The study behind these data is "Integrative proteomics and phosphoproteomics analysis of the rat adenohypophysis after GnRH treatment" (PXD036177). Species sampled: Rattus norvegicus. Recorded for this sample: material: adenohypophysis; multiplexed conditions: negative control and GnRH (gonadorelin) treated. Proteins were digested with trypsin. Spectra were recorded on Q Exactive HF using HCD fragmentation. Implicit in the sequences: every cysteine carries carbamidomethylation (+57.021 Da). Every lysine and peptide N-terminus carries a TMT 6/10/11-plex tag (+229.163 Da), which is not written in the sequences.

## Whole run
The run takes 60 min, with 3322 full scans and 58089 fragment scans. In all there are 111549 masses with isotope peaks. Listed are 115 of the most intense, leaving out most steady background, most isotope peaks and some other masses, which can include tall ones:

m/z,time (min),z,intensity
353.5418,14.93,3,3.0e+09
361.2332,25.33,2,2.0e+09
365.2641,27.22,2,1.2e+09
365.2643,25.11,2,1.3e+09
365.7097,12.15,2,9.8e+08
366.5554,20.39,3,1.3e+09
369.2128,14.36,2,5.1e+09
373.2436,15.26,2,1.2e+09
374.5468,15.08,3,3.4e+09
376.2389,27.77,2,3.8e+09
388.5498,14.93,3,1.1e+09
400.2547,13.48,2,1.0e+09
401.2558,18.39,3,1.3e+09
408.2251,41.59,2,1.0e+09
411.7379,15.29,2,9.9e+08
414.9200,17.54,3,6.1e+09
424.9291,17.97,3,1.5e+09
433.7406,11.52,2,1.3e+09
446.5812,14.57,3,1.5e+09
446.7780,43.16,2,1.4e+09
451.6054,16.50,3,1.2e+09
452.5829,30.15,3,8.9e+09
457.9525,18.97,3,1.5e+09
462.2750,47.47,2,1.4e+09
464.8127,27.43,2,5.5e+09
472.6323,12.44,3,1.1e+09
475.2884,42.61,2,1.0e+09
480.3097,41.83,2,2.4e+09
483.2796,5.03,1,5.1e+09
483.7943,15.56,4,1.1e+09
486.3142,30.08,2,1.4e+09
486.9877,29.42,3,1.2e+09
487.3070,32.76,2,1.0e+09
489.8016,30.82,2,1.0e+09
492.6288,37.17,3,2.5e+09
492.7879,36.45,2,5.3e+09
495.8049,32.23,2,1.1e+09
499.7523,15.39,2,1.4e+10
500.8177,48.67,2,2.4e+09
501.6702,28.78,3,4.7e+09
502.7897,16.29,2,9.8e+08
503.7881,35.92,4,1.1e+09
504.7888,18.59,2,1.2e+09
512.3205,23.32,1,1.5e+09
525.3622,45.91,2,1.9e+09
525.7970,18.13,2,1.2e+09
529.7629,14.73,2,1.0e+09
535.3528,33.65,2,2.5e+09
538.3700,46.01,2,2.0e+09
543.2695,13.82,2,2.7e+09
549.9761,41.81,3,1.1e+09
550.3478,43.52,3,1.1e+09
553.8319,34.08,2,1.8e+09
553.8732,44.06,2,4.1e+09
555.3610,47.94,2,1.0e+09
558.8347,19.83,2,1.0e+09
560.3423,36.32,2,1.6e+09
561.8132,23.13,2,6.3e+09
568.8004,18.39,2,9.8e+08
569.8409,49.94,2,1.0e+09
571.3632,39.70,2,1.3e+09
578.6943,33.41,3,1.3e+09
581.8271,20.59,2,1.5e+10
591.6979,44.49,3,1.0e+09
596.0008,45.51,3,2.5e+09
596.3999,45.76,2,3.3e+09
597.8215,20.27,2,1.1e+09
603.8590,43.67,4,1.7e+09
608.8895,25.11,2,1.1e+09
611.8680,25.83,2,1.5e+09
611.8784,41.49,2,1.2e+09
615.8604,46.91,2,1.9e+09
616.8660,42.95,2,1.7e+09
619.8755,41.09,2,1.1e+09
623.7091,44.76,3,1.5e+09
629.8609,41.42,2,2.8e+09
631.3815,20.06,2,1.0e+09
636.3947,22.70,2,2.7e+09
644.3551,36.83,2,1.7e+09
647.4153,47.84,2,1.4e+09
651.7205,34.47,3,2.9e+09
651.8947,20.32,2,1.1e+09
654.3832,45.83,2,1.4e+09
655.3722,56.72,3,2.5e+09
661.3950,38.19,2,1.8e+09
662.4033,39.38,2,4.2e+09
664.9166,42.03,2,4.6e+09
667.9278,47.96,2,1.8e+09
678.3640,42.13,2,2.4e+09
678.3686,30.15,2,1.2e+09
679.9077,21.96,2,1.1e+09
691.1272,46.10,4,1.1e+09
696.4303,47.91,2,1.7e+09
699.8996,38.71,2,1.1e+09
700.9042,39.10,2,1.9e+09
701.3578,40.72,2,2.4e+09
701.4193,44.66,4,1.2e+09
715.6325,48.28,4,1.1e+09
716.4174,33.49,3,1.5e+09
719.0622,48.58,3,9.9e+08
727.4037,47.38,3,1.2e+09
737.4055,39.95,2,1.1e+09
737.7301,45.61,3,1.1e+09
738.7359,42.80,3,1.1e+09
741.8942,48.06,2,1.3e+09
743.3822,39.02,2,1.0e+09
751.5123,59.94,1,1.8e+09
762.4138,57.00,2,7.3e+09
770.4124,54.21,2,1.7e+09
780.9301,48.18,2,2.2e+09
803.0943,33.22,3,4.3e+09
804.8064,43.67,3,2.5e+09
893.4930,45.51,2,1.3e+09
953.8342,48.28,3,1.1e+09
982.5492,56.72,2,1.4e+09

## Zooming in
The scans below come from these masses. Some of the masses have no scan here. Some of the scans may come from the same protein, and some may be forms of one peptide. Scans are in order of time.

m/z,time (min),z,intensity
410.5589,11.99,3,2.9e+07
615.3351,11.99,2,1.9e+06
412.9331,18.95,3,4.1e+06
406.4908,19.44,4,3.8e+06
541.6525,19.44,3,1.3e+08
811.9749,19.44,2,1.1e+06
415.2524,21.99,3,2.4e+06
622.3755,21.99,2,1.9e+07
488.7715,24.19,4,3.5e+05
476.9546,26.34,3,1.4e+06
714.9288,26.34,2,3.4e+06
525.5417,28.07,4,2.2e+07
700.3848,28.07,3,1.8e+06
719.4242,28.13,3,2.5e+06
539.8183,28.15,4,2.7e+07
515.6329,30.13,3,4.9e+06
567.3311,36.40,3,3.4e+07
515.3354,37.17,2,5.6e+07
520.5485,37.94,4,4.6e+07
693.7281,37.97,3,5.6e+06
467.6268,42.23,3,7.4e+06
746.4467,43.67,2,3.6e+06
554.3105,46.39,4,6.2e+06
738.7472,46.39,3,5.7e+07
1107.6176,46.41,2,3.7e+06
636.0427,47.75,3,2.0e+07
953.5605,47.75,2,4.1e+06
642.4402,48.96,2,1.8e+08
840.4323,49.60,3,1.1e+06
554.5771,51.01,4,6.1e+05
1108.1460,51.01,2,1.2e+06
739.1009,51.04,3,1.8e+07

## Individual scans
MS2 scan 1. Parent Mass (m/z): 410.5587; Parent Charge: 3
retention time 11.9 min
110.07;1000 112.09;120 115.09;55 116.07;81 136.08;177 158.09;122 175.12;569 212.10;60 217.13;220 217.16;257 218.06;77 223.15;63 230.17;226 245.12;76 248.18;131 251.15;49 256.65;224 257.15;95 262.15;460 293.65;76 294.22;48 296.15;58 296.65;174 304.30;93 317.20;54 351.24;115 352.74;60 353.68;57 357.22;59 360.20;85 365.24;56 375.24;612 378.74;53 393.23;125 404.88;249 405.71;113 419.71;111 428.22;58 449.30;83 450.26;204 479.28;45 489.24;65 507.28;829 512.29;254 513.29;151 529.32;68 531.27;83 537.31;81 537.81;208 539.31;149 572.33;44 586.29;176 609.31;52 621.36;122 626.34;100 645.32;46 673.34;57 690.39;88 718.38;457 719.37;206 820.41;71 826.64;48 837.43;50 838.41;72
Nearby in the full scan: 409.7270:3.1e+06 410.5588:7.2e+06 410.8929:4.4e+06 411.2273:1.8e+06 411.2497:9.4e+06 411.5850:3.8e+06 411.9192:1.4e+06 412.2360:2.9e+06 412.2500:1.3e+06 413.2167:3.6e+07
Ranking:
1. YGGPNHISR (0.99)
From: Filamin B (Flnb, A0A0G2JXT8)
Ions assigned: 175.12 (y1), 262.15 (y2), 375.24 (y3), 512.29 (y4), 256.65 (y4²⁺), 626.34 (y5), 837.43 (y8), 393.23 (b1), 450.26 (b2), 507.28 (b3), 718.38 (b5), 428.22 (b6²⁺), 158.09 (y1-NH3), 245.12 (y2-NH3), 357.22 (y3-H2O), 609.31 (y5-NH3), 353.68 (y6-NH3²⁺), 820.41 (y8-NH3), 838.41 (b6-NH3), 419.71 (b6-NH3²⁺), 365.24 (a1), 479.28 (a3), 404.88 (prec-NH3³⁺), 212.10 (internal-PN), 223.15 (internal-HI-CO), 251.15 (internal-HI), 110.07 (Imm-H), 112.09 (Imm-R-NH3), 136.08 (Imm-Y), 230.17 (whole tag)

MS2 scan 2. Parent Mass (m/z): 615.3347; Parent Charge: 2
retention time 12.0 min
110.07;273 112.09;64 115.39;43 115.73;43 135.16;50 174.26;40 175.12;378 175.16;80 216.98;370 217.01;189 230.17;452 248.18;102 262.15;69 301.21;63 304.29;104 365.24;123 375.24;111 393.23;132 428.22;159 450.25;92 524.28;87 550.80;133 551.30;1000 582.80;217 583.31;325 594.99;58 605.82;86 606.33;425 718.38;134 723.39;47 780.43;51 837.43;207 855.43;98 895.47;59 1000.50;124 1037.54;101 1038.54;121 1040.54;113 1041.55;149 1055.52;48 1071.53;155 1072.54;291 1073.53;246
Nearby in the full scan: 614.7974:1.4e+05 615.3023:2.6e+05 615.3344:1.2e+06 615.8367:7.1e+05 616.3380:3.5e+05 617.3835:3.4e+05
Same neutral mass as scan 1, at another charge and at about the same time. The peaks in common include scan 1's b1, b2, b5, b6²⁺, y1, y2, y3 and y8.
Ranking:
1. YGGPNHISR (0.99)
From: Filamin B (Flnb, A0A0G2JXT8)
Ions assigned: 175.12 (y1), 262.15 (y2), 375.24 (y3), 723.39 (y6), 837.43 (y8), 393.23 (b1), 450.25 (b2), 718.38 (b5), 855.43 (b6), 428.22 (b6²⁺), 1037.54 (b8-H2O), 1038.54 (b8-NH3), 365.24 (a1), 606.33 (prec-H2O²⁺), 110.07 (Imm-H), 112.09 (Imm-R-NH3), 230.17 (whole tag)

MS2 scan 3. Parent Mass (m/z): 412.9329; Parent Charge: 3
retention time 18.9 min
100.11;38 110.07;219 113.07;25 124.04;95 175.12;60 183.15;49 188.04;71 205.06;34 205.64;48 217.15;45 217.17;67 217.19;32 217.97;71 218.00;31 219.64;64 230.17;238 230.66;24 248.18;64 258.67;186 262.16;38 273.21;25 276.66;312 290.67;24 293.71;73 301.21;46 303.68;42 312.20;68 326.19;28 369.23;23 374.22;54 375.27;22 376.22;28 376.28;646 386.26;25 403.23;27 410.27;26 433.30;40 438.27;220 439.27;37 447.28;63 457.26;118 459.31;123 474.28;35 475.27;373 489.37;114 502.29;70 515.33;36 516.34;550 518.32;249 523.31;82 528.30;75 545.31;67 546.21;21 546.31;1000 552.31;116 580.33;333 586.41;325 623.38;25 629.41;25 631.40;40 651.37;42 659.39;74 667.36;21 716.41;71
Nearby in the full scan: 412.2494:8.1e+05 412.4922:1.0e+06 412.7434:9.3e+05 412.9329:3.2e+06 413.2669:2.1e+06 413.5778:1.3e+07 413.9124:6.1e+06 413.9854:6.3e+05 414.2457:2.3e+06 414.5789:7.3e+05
Ranking:
1. AHNVPLK (0.99)
From: Formin-like 2 (Fmnl2, A0ABK0L3S1)
Ions assigned: 376.28 (y1), 489.37 (y2), 586.41 (y3), 293.71 (y3²⁺), 301.21 (b1), 438.27 (b2), 219.64 (b2²⁺), 552.31 (b3), 276.66 (b3²⁺), 651.37 (b4), 326.19 (b4²⁺), 273.21 (a1), 410.27 (a2), 623.38 (a4), 110.07 (Imm-H), 230.17 (whole tag)

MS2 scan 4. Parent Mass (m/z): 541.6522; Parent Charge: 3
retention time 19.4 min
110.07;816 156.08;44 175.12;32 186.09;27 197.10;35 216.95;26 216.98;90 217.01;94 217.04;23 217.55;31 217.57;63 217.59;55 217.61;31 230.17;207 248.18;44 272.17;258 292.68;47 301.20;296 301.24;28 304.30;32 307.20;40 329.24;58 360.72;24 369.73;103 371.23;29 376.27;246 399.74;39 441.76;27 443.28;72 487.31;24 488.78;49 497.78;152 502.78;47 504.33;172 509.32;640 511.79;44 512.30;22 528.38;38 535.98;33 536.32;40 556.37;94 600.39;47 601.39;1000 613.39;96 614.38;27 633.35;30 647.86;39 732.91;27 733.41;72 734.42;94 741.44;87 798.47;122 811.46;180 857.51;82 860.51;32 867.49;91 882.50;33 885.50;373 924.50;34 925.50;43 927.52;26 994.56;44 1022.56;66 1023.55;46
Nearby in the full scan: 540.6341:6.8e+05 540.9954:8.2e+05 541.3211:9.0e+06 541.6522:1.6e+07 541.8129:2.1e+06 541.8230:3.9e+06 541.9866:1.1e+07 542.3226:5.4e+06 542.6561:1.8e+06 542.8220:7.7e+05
Ranking:
1. VNIGQGSHPQK (0.99)
From: Filamin B (Flnb, A0A0G2JXT8)
Ions assigned: 376.27 (y1), 504.33 (y2), 601.39 (y3), 301.20 (y3²⁺), 369.73 (y4²⁺), 882.50 (y6), 441.76 (y6²⁺), 647.86 (y10²⁺), 329.24 (b1), 443.28 (b2), 556.37 (b3), 613.39 (b4), 741.44 (b5), 798.47 (b6), 885.50 (b7), 1022.56 (b8), 511.79 (b8²⁺), 487.31 (y2-NH3), 292.68 (y3-NH3²⁺), 867.49 (b7-H2O), 502.78 (b8-H2O²⁺), 528.38 (a3), 857.51 (a7), 994.56 (a8), 535.98 (prec-NH3³⁺), 186.09 (internal-GQ), 110.07 (Imm-H), 230.17 (whole tag), 536.32 (prec-NH3³⁺ iso1)

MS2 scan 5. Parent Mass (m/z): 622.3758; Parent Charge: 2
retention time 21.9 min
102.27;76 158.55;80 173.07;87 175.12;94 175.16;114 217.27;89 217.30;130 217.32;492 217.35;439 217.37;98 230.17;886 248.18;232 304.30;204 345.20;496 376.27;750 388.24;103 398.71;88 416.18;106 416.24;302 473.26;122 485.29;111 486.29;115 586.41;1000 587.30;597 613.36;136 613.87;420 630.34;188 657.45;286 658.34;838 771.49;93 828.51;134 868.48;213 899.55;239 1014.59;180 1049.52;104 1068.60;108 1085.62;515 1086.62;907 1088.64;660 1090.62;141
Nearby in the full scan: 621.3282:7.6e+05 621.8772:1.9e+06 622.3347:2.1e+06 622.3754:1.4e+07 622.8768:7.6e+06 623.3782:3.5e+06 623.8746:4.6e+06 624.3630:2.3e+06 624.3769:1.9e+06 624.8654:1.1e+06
Ranking:
1. DAGNAPLK (0.99)
From: Filamin B (Flnb, A0A0G2JXT8)
Ions assigned: 376.27 (y1), 586.41 (y3), 657.45 (y4), 771.49 (y5), 828.51 (y6), 899.55 (y7), 345.20 (b1), 416.24 (b2), 473.26 (b3), 587.30 (b4), 658.34 (b5), 868.48 (b7), 388.24 (a2), 630.34 (a5), 613.36 (prec-H2O²⁺), 613.87 (prec-NH3²⁺), 230.17 (whole tag)

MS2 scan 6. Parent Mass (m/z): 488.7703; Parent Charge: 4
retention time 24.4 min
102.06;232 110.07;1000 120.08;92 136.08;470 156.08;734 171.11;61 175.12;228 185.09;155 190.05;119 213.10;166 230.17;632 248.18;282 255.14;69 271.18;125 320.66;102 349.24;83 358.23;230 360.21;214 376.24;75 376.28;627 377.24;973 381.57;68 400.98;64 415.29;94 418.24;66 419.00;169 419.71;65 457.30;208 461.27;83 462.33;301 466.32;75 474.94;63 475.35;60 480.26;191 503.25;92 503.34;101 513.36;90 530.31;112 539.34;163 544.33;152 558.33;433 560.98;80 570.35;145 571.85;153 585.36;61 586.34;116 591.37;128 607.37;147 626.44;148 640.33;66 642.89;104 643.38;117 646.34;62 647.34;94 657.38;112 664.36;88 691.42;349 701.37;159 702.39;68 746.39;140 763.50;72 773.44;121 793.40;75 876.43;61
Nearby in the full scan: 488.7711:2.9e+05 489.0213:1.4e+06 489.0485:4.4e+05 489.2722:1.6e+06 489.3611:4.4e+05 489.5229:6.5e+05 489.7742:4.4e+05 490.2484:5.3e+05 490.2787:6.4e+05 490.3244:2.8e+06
Ranking:
1. AGVENGKPTHFTVH (0.90)
From: Filamin B (Flnb, A0A0G2JXT8)
Ions assigned: 156.08 (y1), 255.14 (y2), 640.33 (y5), 320.66 (y5²⁺), 419.71 (y7²⁺), 418.24 (y9³⁺), 358.23 (b2), 457.30 (b3), 586.34 (b4), 102.06 (Imm-E), 110.07 (Imm-H), 120.08 (Imm-F), 230.17 (whole tag)

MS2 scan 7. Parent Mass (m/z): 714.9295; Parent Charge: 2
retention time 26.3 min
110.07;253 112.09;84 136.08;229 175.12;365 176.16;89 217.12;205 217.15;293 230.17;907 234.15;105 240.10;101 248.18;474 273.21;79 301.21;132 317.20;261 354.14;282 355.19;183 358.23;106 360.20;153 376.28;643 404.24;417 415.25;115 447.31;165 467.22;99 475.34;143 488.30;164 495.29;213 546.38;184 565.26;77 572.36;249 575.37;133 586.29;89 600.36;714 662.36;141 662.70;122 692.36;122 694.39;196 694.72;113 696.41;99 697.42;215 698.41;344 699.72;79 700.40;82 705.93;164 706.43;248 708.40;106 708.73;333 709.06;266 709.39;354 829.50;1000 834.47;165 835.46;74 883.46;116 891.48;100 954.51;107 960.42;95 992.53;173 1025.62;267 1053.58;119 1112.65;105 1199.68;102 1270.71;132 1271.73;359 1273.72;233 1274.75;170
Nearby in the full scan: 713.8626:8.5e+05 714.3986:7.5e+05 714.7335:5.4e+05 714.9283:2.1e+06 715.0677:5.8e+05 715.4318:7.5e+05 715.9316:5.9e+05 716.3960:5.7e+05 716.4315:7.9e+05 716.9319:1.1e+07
Ranking:
1. SSPVPGEAVK (0.99)
From: Filamin B (Flnb, A0A0G2JXT8)
Ions assigned: 376.28 (y1), 475.34 (y2), 546.38 (y3), 829.50 (y6), 415.25 (y6²⁺), 1025.62 (y8), 1112.65 (y9), 317.20 (b1), 404.24 (b2), 600.36 (b4), 954.51 (b8), 1053.58 (b9), 572.36 (a4), 705.93 (prec-H2O²⁺), 230.17 (whole tag), 706.43 (prec-H2O²⁺ iso1)

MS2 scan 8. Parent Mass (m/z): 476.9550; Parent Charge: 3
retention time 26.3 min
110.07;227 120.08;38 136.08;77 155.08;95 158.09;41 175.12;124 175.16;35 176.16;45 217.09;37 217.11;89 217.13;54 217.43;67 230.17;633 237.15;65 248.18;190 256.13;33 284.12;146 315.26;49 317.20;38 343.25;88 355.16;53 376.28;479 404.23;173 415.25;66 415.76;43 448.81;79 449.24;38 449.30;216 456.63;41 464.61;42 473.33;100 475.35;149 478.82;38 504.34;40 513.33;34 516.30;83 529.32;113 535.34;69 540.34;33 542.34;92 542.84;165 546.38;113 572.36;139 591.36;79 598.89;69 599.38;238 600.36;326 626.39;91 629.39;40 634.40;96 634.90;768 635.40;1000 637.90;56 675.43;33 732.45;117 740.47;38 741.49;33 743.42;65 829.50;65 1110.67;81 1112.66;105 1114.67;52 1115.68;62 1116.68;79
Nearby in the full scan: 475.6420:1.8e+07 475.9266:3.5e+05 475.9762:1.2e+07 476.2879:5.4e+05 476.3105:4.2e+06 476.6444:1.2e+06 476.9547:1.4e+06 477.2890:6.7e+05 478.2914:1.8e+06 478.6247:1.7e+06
Same neutral mass as scan 7, in a different charge state and at about the same time. Recurring here: scan 7's b2, b4, y1, y2, y3, y6, y6²⁺ and y9.
Ranking:
1. SSPVPGEAVK (0.99)
From: Filamin B (Flnb, A0A0G2JXT8)
Ions assigned: 376.28 (y1), 475.35 (y2), 546.38 (y3), 675.43 (y4), 732.45 (y5), 829.50 (y6), 415.25 (y6²⁺), 1112.66 (y9), 317.20 (b1), 404.23 (b2), 600.36 (b4), 572.36 (a4), 284.12 (internal-PGE), 355.16 (internal-PGEA), 230.17 (whole tag)

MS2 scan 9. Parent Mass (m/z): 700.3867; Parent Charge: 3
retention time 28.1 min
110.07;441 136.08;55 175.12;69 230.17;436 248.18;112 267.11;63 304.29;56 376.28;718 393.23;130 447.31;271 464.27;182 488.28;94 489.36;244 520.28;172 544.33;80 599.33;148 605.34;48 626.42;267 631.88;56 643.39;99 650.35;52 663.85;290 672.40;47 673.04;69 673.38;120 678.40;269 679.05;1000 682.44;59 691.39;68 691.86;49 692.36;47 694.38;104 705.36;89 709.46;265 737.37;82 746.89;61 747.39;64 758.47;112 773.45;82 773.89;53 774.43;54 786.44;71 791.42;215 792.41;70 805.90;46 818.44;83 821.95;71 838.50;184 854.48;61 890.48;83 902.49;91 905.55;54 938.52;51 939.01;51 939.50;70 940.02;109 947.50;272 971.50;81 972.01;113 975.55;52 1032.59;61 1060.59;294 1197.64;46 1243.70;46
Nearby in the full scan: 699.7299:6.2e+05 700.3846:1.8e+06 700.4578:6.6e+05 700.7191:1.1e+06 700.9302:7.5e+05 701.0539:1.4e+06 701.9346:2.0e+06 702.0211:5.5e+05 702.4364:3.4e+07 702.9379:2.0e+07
Ranking:
1. YAPTEVGLHEM(ox)HIK (0.99)
From: Filamin B (Flnb, A0A0G2JXT8)
Ions assigned: 376.28 (y1), 489.36 (y2), 626.42 (y3), 773.45 (y4), 902.49 (y5), 520.28 (y6²⁺), 605.34 (y8²⁺), 818.44 (y12²⁺), 393.23 (b1), 464.27 (b2), 791.42 (b5), 890.48 (b6), 947.50 (b7), 1060.59 (b8), 599.33 (b9²⁺), 663.85 (b10²⁺), 737.37 (b11²⁺), 805.90 (b12²⁺), 709.46 (y4-CH4SO), 838.50 (y5-CH4SO), 1032.59 (a8), 679.05 (prec-CH4SO³⁺), 694.38 (prec-H2O³⁺), 267.11 (internal-HE), 110.07 (Imm-H), 136.08 (Imm-Y), 230.17 (whole tag)

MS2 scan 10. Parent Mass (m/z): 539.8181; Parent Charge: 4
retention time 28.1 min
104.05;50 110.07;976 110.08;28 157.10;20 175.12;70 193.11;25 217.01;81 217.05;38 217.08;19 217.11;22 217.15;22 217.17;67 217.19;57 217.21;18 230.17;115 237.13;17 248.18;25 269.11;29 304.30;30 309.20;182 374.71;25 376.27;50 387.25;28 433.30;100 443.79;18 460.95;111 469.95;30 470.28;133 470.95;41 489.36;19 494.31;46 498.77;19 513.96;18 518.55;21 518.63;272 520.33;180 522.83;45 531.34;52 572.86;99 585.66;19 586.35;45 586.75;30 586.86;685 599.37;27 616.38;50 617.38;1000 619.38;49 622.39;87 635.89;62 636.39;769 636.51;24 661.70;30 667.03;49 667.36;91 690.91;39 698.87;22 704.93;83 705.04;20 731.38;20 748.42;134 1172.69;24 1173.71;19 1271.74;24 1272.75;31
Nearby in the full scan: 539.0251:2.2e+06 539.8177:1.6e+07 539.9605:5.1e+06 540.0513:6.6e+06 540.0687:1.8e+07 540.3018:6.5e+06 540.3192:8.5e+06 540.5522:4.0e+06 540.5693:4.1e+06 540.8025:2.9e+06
Ranking:
1. KGEITGQVHMPSGK (0.99)
From: Filamin B (Flnb, A0A0G2JXT8)
Ions assigned: 376.27 (y1), 433.30 (y2), 520.33 (y3), 617.38 (y4), 309.20 (y4²⁺), 748.42 (y5), 374.71 (y5²⁺), 387.25 (b3²⁺), 443.79 (b4²⁺), 494.31 (b5²⁺), 522.83 (b6²⁺), 586.86 (b7²⁺), 636.39 (b8²⁺), 704.93 (b9²⁺), 470.28 (b9³⁺), 513.96 (b10³⁺), 599.37 (y4-H2O), 269.11 (internal-HM), 104.05 (Imm-M), 110.07 (Imm-H), 230.17 (whole tag)

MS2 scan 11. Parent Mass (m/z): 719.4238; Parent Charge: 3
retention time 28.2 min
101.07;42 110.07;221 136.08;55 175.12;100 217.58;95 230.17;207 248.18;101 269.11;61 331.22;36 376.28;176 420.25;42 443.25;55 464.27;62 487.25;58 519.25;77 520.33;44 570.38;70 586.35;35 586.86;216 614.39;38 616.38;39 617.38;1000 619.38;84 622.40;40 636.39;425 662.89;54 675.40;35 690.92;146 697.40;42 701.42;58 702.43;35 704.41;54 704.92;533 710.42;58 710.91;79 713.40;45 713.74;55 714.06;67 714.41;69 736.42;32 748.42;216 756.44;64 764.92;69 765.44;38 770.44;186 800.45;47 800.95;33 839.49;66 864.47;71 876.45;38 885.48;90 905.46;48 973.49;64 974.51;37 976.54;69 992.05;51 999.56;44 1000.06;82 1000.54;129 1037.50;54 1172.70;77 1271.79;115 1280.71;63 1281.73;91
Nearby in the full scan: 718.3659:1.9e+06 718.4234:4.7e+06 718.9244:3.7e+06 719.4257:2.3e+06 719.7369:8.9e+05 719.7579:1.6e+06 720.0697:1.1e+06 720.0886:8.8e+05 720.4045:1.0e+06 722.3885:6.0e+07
The same neutral mass as scan 10, at another charge and at about the same time. Recurring here: that scan's b7²⁺, b8²⁺, b9²⁺, y1, y3, y4 and y5.
Ranking:
1. KGEITGQVHMPSGK (0.90)
From: Filamin B (Flnb, A0A0G2JXT8)
Ions assigned: 376.28 (y1), 520.33 (y3), 617.38 (y4), 748.42 (y5), 885.48 (y6), 443.25 (y6²⁺), 1172.70 (b7), 586.86 (b7²⁺), 1271.79 (b8), 636.39 (b8²⁺), 704.92 (b9²⁺), 770.44 (b10²⁺), 713.74 (prec-NH3³⁺), 269.11 (internal-HM), 101.07 (Imm-Q), 110.07 (Imm-H), 230.17 (whole tag)

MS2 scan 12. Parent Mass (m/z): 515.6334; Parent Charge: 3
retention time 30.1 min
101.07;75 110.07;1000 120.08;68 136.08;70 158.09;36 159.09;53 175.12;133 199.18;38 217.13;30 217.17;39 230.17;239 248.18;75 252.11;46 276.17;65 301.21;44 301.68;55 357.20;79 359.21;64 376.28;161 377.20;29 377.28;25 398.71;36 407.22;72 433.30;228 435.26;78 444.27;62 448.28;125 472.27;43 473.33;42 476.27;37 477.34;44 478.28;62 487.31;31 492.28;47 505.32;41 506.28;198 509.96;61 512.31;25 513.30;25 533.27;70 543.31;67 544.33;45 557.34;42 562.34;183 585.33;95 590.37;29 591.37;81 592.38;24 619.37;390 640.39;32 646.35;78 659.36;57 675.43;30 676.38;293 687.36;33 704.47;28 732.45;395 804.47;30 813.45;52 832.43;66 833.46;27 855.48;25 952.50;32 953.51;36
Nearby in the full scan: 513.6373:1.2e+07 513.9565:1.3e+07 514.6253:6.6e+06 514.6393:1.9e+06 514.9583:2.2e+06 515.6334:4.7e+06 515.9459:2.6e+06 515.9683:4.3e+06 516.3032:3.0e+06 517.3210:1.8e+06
Ranking:
1. EFILHNEGK (0.99)
From: Formin-like 2 (Fmnl2, A0ABK0L3S1)
Ions assigned: 376.28 (y1), 433.30 (y2), 562.34 (y3), 676.38 (y4), 813.45 (y5), 407.22 (y5²⁺), 359.21 (b1), 506.28 (b2), 619.37 (b3), 732.45 (b4), 435.26 (b5²⁺), 492.28 (b6²⁺), 544.33 (y3-H2O), 659.36 (y4-NH3), 398.71 (y5-NH3²⁺), 585.33 (y8-NH3²⁺), 591.37 (a3), 509.96 (prec-NH3³⁺), 252.11 (internal-HN), 478.28 (internal-ILHN), 110.07 (Imm-H), 120.08 (Imm-F), 230.17 (whole tag)

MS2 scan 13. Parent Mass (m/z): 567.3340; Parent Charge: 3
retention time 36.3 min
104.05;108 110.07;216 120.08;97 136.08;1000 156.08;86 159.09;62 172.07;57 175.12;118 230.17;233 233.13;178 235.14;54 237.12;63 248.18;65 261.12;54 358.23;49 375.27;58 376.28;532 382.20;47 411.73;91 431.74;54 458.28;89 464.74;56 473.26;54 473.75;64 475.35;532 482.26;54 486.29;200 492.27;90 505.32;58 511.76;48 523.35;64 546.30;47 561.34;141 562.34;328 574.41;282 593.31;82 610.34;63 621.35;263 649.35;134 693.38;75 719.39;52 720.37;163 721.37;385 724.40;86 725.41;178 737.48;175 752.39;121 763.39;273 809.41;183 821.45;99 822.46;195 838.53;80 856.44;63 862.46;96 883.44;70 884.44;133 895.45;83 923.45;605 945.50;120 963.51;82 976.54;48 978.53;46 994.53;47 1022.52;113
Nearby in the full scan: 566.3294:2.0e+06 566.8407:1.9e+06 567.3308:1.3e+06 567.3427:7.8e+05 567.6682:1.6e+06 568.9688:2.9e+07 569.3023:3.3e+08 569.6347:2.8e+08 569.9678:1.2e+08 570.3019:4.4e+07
Ranking:
1. QQYNVTYVVK (0.99)
From: Filamin B (Flnb, A0A0G2JXT8)
Ions assigned: 376.28 (y1), 475.35 (y2), 574.41 (y3), 737.48 (y4), 838.53 (y5), 358.23 (b1), 486.29 (b2), 649.35 (b3), 763.39 (b4), 862.46 (b5), 963.51 (b6), 945.50 (b6-H2O), 136.08 (Imm-Y), 230.17 (whole tag)

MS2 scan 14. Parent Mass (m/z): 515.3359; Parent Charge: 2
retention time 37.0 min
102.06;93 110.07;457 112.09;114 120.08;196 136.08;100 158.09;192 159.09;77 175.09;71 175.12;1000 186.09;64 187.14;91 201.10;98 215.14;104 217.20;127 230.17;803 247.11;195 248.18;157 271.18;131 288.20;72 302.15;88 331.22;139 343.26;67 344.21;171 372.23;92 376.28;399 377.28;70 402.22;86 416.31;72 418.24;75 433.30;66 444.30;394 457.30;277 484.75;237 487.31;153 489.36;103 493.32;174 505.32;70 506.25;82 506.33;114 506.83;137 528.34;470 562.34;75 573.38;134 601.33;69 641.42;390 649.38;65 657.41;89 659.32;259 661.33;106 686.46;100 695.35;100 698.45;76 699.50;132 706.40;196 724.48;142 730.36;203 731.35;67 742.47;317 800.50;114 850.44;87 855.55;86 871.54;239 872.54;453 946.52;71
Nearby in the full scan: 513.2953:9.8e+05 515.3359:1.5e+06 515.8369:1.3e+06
Ranking:
1. NLAITLR (0.99)
From: Formin-like 2 (Fmnl2, A0ABK0L3S1)
Ions assigned: 175.12 (y1), 288.20 (y2), 573.38 (y5), 686.46 (y6), 344.21 (b1), 457.30 (b2), 528.34 (b3), 641.42 (b4), 742.47 (b5), 855.55 (b6), 158.09 (y1-NH3), 271.18 (y2-NH3), 372.23 (y3-NH3), 506.33 (prec-H2O²⁺), 506.83 (prec-NH3²⁺), 112.09 (Imm-R-NH3), 230.17 (whole tag)

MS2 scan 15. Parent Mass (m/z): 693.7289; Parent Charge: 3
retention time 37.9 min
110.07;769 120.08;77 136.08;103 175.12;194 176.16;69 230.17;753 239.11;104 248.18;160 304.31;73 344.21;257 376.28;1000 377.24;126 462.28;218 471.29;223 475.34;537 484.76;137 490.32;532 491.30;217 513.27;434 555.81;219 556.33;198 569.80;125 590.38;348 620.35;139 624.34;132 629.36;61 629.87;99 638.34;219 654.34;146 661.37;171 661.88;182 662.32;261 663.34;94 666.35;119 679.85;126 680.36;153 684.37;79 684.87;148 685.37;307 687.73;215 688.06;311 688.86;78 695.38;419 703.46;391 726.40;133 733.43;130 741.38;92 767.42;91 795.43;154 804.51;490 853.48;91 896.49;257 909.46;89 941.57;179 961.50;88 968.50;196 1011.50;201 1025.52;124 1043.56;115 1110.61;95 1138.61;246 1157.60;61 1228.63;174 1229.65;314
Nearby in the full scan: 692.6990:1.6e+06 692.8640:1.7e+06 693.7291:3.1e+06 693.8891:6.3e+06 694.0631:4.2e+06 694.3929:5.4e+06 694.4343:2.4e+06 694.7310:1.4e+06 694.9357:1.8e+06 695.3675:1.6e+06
Ranking:
1. FIPHEN(deam)GIHTIDVK (0.99)
From: Filamin B (Flnb, A0A0G2JXT8)
Ions assigned: 376.28 (y1), 475.34 (y2), 590.38 (y3), 703.46 (y4), 804.51 (y5), 941.57 (y6), 471.29 (y6²⁺), 795.43 (y12²⁺), 377.24 (b1), 490.32 (b2), 853.48 (b5), 968.50 (b6), 484.76 (b6²⁺), 1025.52 (b7), 513.27 (b7²⁺), 1138.61 (b8), 569.80 (b8²⁺), 638.34 (b9²⁺), 688.86 (b10²⁺), 462.28 (y6-H2O²⁺), 679.85 (b10-H2O²⁺), 680.36 (b10-NH3²⁺), 1110.61 (a8), 687.73 (prec-H2O³⁺), 688.06 (prec-NH3³⁺), 239.11 (internal-HT), 110.07 (Imm-H), 120.08 (Imm-F), 230.17 (whole tag)

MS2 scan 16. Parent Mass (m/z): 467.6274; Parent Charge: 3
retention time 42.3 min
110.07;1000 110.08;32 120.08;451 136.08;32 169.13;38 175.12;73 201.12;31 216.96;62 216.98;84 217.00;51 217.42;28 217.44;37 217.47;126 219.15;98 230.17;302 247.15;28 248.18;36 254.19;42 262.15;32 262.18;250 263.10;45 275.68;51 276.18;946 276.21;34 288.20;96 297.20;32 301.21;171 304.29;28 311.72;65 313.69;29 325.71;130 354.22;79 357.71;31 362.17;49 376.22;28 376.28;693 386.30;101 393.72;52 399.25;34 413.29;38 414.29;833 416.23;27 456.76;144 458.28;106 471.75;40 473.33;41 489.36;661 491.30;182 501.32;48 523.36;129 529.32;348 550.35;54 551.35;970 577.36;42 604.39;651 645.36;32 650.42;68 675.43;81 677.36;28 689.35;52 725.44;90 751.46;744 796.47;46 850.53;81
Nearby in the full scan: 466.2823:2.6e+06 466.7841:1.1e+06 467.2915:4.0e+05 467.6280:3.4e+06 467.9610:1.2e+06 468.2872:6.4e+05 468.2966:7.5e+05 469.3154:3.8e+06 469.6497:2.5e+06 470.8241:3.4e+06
Ranking:
1. AIHVFDLK (0.99)
From: Formin-like 2 (Fmnl2, A0ABK0L3S1)
Ions assigned: 376.28 (y1), 489.36 (y2), 604.39 (y3), 751.46 (y4), 850.53 (y5), 301.21 (b1), 414.29 (b2), 551.35 (b3), 276.18 (b3²⁺), 650.42 (b4), 325.71 (b4²⁺), 399.25 (b5²⁺), 456.76 (b6²⁺), 386.30 (a2), 523.36 (a3), 219.15 (internal-VF-CO), 247.15 (internal-VF), 263.10 (internal-FD), 362.17 (internal-VFD), 110.07 (Imm-H), 120.08 (Imm-F), 230.17 (whole tag)

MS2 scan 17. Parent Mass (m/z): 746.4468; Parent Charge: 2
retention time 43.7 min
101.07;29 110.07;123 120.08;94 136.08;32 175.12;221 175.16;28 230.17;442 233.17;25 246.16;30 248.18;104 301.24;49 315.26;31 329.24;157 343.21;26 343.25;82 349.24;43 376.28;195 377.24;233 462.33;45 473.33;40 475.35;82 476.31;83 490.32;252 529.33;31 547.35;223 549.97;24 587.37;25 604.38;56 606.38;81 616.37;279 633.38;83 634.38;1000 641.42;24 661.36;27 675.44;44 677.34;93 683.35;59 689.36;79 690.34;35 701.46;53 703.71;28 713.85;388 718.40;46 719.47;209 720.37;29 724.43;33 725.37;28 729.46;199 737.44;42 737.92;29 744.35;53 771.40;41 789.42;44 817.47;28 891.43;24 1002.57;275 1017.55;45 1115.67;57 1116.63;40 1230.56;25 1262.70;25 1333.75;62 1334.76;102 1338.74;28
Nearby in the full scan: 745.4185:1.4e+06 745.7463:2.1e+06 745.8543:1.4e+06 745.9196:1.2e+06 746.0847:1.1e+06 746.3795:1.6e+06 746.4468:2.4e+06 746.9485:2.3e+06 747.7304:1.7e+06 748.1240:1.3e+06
Ranking:
1. FLPTEAEVK (0.99)
From: a variant or close relative of Formin-like 2 (Fmnl2, A0ABK0L3S1)
Ions assigned: 376.28 (y1), 475.35 (y2), 604.38 (y3), 675.44 (y4), 1002.57 (y7), 1115.67 (y8), 377.24 (b1), 490.32 (b2), 587.37 (b3), 817.47 (b5), 1017.55 (b7), 1116.63 (b8), 349.24 (a1), 462.33 (a2), 737.44 (prec-H2O²⁺), 737.92 (prec-NH3²⁺), 120.08 (Imm-F), 230.17 (whole tag)

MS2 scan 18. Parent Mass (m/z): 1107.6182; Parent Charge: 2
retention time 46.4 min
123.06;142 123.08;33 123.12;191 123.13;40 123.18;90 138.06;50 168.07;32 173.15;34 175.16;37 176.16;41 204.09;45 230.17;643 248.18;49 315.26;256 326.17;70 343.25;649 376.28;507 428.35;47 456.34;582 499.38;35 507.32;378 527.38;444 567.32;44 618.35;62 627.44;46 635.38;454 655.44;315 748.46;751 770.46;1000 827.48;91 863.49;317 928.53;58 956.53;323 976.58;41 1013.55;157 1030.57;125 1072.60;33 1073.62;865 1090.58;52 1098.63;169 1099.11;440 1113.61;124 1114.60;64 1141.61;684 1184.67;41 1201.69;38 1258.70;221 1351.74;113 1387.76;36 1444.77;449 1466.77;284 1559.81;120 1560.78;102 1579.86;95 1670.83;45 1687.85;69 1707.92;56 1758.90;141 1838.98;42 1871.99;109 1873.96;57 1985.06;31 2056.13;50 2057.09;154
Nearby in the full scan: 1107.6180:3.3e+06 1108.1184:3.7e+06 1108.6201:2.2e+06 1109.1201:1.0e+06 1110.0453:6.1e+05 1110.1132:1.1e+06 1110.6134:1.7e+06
Ranking:
1. ILAQDGEGQPIDIQMK (0.99)
From: Filamin B (Flnb, A0A0G2JXT8)
Ions assigned: 376.28 (y1), 507.32 (y2), 635.38 (y3), 748.46 (y4), 863.49 (y5), 976.58 (y6), 1073.62 (y7), 1201.69 (y8), 1258.70 (y9), 1387.76 (y10), 1444.77 (y11), 1559.81 (y12), 1687.85 (y13), 1758.90 (y14), 1871.99 (y15), 343.25 (b1), 456.34 (b2), 527.38 (b3), 655.44 (b4), 770.46 (b5), 827.48 (b6), 956.53 (b7), 1013.55 (b8), 1141.61 (b9), 1351.74 (b11), 1466.77 (b12), 1579.86 (b13), 1707.92 (b14), 618.35 (y3-NH3), 1184.67 (y8-NH3), 1670.83 (y13-NH3), 315.26 (a1), 428.35 (a2), 499.38 (a3), 627.44 (a4), 928.53 (a7), 1113.61 (a9), 1099.11 (prec-NH3²⁺), 326.17 (internal-PID), 567.32 (internal-PIDIQ), 230.17 (whole tag)

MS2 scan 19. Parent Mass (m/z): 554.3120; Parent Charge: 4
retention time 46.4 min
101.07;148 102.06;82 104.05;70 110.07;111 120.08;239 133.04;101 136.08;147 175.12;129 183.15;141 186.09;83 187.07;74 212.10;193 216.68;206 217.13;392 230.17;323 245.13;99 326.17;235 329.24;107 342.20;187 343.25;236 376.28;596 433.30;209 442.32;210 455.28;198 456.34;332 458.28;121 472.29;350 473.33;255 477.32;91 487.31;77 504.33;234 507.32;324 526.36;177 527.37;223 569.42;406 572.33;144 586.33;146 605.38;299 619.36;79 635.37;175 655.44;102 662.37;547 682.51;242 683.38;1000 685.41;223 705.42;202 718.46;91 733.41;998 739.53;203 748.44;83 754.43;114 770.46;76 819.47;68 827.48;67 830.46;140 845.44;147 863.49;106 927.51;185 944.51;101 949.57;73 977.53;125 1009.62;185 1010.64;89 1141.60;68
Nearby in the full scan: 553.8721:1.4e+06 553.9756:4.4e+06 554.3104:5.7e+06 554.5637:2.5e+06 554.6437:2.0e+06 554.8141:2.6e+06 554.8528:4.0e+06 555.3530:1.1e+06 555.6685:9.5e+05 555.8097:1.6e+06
Same neutral mass as scan 18, in a different charge state and at about the same time. Recurring here: scan 18's b5, b6, b9, y1, y2, y3, y4 and y5.
Ranking:
1. ILAQDGEGQPIDIQMK (0.99)
From: Filamin B (Flnb, A0A0G2JXT8)
Ions assigned: 376.28 (y1), 507.32 (y2), 635.37 (y3), 748.44 (y4), 863.49 (y5), 343.25 (b1), 456.34 (b2), 527.37 (b3), 655.44 (b4), 770.46 (b5), 827.48 (b6), 1141.60 (b9), 101.07 (Imm-Q), 102.06 (Imm-E), 104.05 (Imm-M), 230.17 (whole tag)

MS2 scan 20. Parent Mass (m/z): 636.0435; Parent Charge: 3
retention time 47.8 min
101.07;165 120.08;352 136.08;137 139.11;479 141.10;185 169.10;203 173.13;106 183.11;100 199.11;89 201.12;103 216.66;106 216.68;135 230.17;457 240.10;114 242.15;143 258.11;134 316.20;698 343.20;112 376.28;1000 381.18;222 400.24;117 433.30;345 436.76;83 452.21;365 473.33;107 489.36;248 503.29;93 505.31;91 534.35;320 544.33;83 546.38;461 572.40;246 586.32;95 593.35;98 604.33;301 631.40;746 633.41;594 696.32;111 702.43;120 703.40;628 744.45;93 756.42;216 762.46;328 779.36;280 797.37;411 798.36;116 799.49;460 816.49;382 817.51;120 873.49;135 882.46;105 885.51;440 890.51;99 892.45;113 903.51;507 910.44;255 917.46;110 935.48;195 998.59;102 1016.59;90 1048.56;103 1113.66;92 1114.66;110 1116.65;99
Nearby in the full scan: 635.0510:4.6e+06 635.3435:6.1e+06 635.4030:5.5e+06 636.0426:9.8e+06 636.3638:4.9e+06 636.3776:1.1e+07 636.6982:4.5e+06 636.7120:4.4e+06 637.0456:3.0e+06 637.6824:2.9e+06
Ranking:
1. CLTVLSLQESGLK (0.99)
From: Filamin B (Flnb, A0A0G2JXT8)
Ions assigned: 376.28 (y1), 489.36 (y2), 546.38 (y3), 633.41 (y4), 762.46 (y5), 890.51 (y6), 503.29 (b2), 604.33 (b3), 703.40 (b4), 816.49 (b5), 1016.59 (b7), 744.45 (y5-H2O), 873.49 (y6-NH3), 436.76 (y6-H2O²⁺), 593.35 (y9-H2O²⁺), 586.32 (b3-H2O), 885.51 (b6-H2O), 998.59 (b7-H2O), 101.07 (Imm-Q), 230.17 (whole tag)

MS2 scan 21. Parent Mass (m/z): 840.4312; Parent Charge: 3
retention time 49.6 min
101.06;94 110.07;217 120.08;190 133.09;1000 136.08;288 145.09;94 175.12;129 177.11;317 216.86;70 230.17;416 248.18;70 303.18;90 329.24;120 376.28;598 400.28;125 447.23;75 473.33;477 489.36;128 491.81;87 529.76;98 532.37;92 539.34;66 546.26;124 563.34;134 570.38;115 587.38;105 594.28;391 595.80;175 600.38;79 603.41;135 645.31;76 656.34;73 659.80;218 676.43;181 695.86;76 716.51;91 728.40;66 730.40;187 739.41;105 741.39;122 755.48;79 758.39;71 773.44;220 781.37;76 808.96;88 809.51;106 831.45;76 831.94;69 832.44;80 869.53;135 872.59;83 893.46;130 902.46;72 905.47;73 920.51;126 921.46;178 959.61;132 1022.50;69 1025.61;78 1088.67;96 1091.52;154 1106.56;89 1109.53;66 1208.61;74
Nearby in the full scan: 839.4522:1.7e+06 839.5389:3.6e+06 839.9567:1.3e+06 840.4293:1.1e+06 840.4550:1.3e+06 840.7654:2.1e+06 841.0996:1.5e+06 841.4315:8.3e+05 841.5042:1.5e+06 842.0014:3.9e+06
Ranking:
1. TAQEAYESVVEYFGENPK (0.99)
From: a variant or close relative of Formin-like 2 (Fmnl2, A0ABK0L3S1)
Ions assigned: 376.28 (y1), 473.33 (y2), 587.38 (y3), 773.44 (y5), 920.51 (y6), 656.34 (y9²⁺), 730.40 (b5), 893.46 (b6), 1022.50 (b7), 1109.53 (b8), 1208.61 (b9), 1091.52 (b8-H2O), 120.08 (Imm-F), 136.08 (Imm-Y), 230.17 (whole tag)

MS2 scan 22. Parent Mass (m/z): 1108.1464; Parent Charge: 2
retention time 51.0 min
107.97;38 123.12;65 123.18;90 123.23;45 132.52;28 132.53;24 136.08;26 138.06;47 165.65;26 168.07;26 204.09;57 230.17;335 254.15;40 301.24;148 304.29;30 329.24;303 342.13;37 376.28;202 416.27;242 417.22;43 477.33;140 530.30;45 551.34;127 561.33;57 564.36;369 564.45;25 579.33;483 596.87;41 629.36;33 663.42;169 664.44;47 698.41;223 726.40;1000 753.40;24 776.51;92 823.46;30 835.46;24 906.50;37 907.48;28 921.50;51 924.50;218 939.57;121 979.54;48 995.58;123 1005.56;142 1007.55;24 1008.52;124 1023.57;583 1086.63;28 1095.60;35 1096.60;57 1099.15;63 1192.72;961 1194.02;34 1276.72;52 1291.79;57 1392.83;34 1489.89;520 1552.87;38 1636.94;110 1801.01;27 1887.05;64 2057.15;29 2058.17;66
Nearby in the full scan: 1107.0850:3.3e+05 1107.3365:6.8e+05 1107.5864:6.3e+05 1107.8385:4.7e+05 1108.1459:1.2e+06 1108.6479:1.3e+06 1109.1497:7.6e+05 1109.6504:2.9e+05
Ranking:
1. VSYFPTVPGVYIVSTK (0.99)
From: Filamin B (Flnb, A0A0G2JXT8)
Ions assigned: 376.28 (y1), 477.33 (y2), 564.36 (y3), 663.42 (y4), 776.51 (y5), 939.57 (y6), 1192.72 (y9), 596.87 (y9²⁺), 1291.79 (y10), 1392.83 (y11), 1489.89 (y12), 1636.94 (y13), 1887.05 (y15), 329.24 (b1), 416.27 (b2), 579.33 (b3), 726.40 (b4), 823.46 (b5), 924.50 (b6), 1023.57 (b7), 1276.72 (b10), 1552.87 (b12), 561.33 (b3-H2O), 906.50 (b6-H2O), 1005.56 (b7-H2O), 301.24 (a1), 551.34 (a3), 698.41 (a4), 995.58 (a7), 1099.15 (prec-H2O²⁺), 254.15 (internal-VPG), 417.22 (internal-PGVY), 530.30 (internal-PGVYI), 136.08 (Imm-Y), 230.17 (whole tag)

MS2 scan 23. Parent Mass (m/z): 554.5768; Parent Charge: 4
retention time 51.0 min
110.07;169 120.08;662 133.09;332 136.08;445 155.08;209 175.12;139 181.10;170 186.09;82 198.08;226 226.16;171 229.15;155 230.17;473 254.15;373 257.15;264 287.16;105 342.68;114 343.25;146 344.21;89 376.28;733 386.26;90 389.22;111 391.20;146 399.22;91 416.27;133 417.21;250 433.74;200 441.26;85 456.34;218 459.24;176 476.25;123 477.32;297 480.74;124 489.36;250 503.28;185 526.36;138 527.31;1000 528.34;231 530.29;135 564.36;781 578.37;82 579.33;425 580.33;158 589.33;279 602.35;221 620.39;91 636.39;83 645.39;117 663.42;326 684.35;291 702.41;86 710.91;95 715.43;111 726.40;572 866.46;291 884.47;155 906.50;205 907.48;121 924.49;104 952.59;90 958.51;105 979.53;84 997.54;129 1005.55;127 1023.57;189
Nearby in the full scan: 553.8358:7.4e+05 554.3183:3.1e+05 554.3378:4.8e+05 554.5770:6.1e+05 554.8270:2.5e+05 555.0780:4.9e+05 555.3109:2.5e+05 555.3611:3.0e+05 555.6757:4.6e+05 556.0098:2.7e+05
The same neutral mass as scan 22, at another charge and at about the same time. The peaks in common include that scan's b3, b4, b6, b7, y1, y2, y3 and y4.
Ranking:
1. VSYFPTVPGVYIVSTK (0.99)
From: Filamin B (Flnb, A0A0G2JXT8)
Ions assigned: 376.28 (y1), 477.32 (y2), 564.36 (y3), 663.42 (y4), 416.27 (b2), 579.33 (b3), 726.40 (b4), 924.49 (b6), 1023.57 (b7), 906.50 (b6-H2O), 254.15 (internal-VPG), 417.21 (internal-PGVY), 120.08 (Imm-F), 136.08 (Imm-Y), 230.17 (whole tag)

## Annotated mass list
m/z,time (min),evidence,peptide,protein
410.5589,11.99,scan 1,YGGPNHISR,Flnb
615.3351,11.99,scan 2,YGGPNHISR,Flnb
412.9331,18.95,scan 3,AHNVPLK,Fmnl2
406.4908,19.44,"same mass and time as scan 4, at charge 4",VNIGQGSHPQK,Flnb
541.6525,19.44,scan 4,VNIGQGSHPQK,Flnb
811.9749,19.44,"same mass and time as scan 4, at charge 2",VNIGQGSHPQK,Flnb
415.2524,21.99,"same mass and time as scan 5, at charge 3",DAGNAPLK,Flnb
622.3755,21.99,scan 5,DAGNAPLK,Flnb
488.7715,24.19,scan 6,AGVENGKPTHFTVH,Flnb
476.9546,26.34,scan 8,SSPVPGEAVK,Flnb
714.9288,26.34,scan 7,SSPVPGEAVK,Flnb
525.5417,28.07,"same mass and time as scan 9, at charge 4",YAPTEVGLHEM(ox)HIK,Flnb
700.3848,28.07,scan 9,YAPTEVGLHEM(ox)HIK,Flnb
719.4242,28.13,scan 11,KGEITGQVHMPSGK,Flnb
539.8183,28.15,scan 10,KGEITGQVHMPSGK,Flnb
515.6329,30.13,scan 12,EFILHNEGK,Fmnl2
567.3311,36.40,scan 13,QQYNVTYVVK,Flnb
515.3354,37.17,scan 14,NLAITLR,Fmnl2
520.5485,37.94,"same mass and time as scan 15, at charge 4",FIPHEN(deam)GIHTIDVK,Flnb
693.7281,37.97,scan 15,FIPHEN(deam)GIHTIDVK,Flnb
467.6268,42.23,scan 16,AIHVFDLK,Fmnl2
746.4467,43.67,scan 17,FLPTEAEVK,a variant or close relative of Fmnl2
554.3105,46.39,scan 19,ILAQDGEGQPIDIQMK,Flnb
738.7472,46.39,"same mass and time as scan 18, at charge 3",ILAQDGEGQPIDIQMK,Flnb
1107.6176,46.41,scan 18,ILAQDGEGQPIDIQMK,Flnb
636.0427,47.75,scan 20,CLTVLSLQESGLK,Flnb
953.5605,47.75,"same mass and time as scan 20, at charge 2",CLTVLSLQESGLK,Flnb
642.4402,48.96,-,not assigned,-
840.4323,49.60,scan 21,TAQEAYESVVEYFGENPK,a variant or close relative of Fmnl2
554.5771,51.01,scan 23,VSYFPTVPGVYIVSTK,Flnb
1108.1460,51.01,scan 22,VSYFPTVPGVYIVSTK,Flnb
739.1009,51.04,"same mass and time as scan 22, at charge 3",VSYFPTVPGVYIVSTK,Flnb

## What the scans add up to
- Scans 1, 2, 4, 5, 6, 7, 8, 9, 10, 11, 13, 15, 18, 19, 20, 22 and 23: 12 peptides of Filamin B (Flnb, A0A0G2JXT8). These scans cover residues 674-697, 734-744, 858-871, 885-894, 1757-1770, 1788-1801, 2059-2074, 2289-2301, 2347-2360, 2456-2464 and 2567-2576 of its 2602 residues.
- Scans 3, 12, 14, 16, 17 and 21: 6 peptides of Formin-like 2 (Fmnl2, A0ABK0L3S1) or of its close relatives.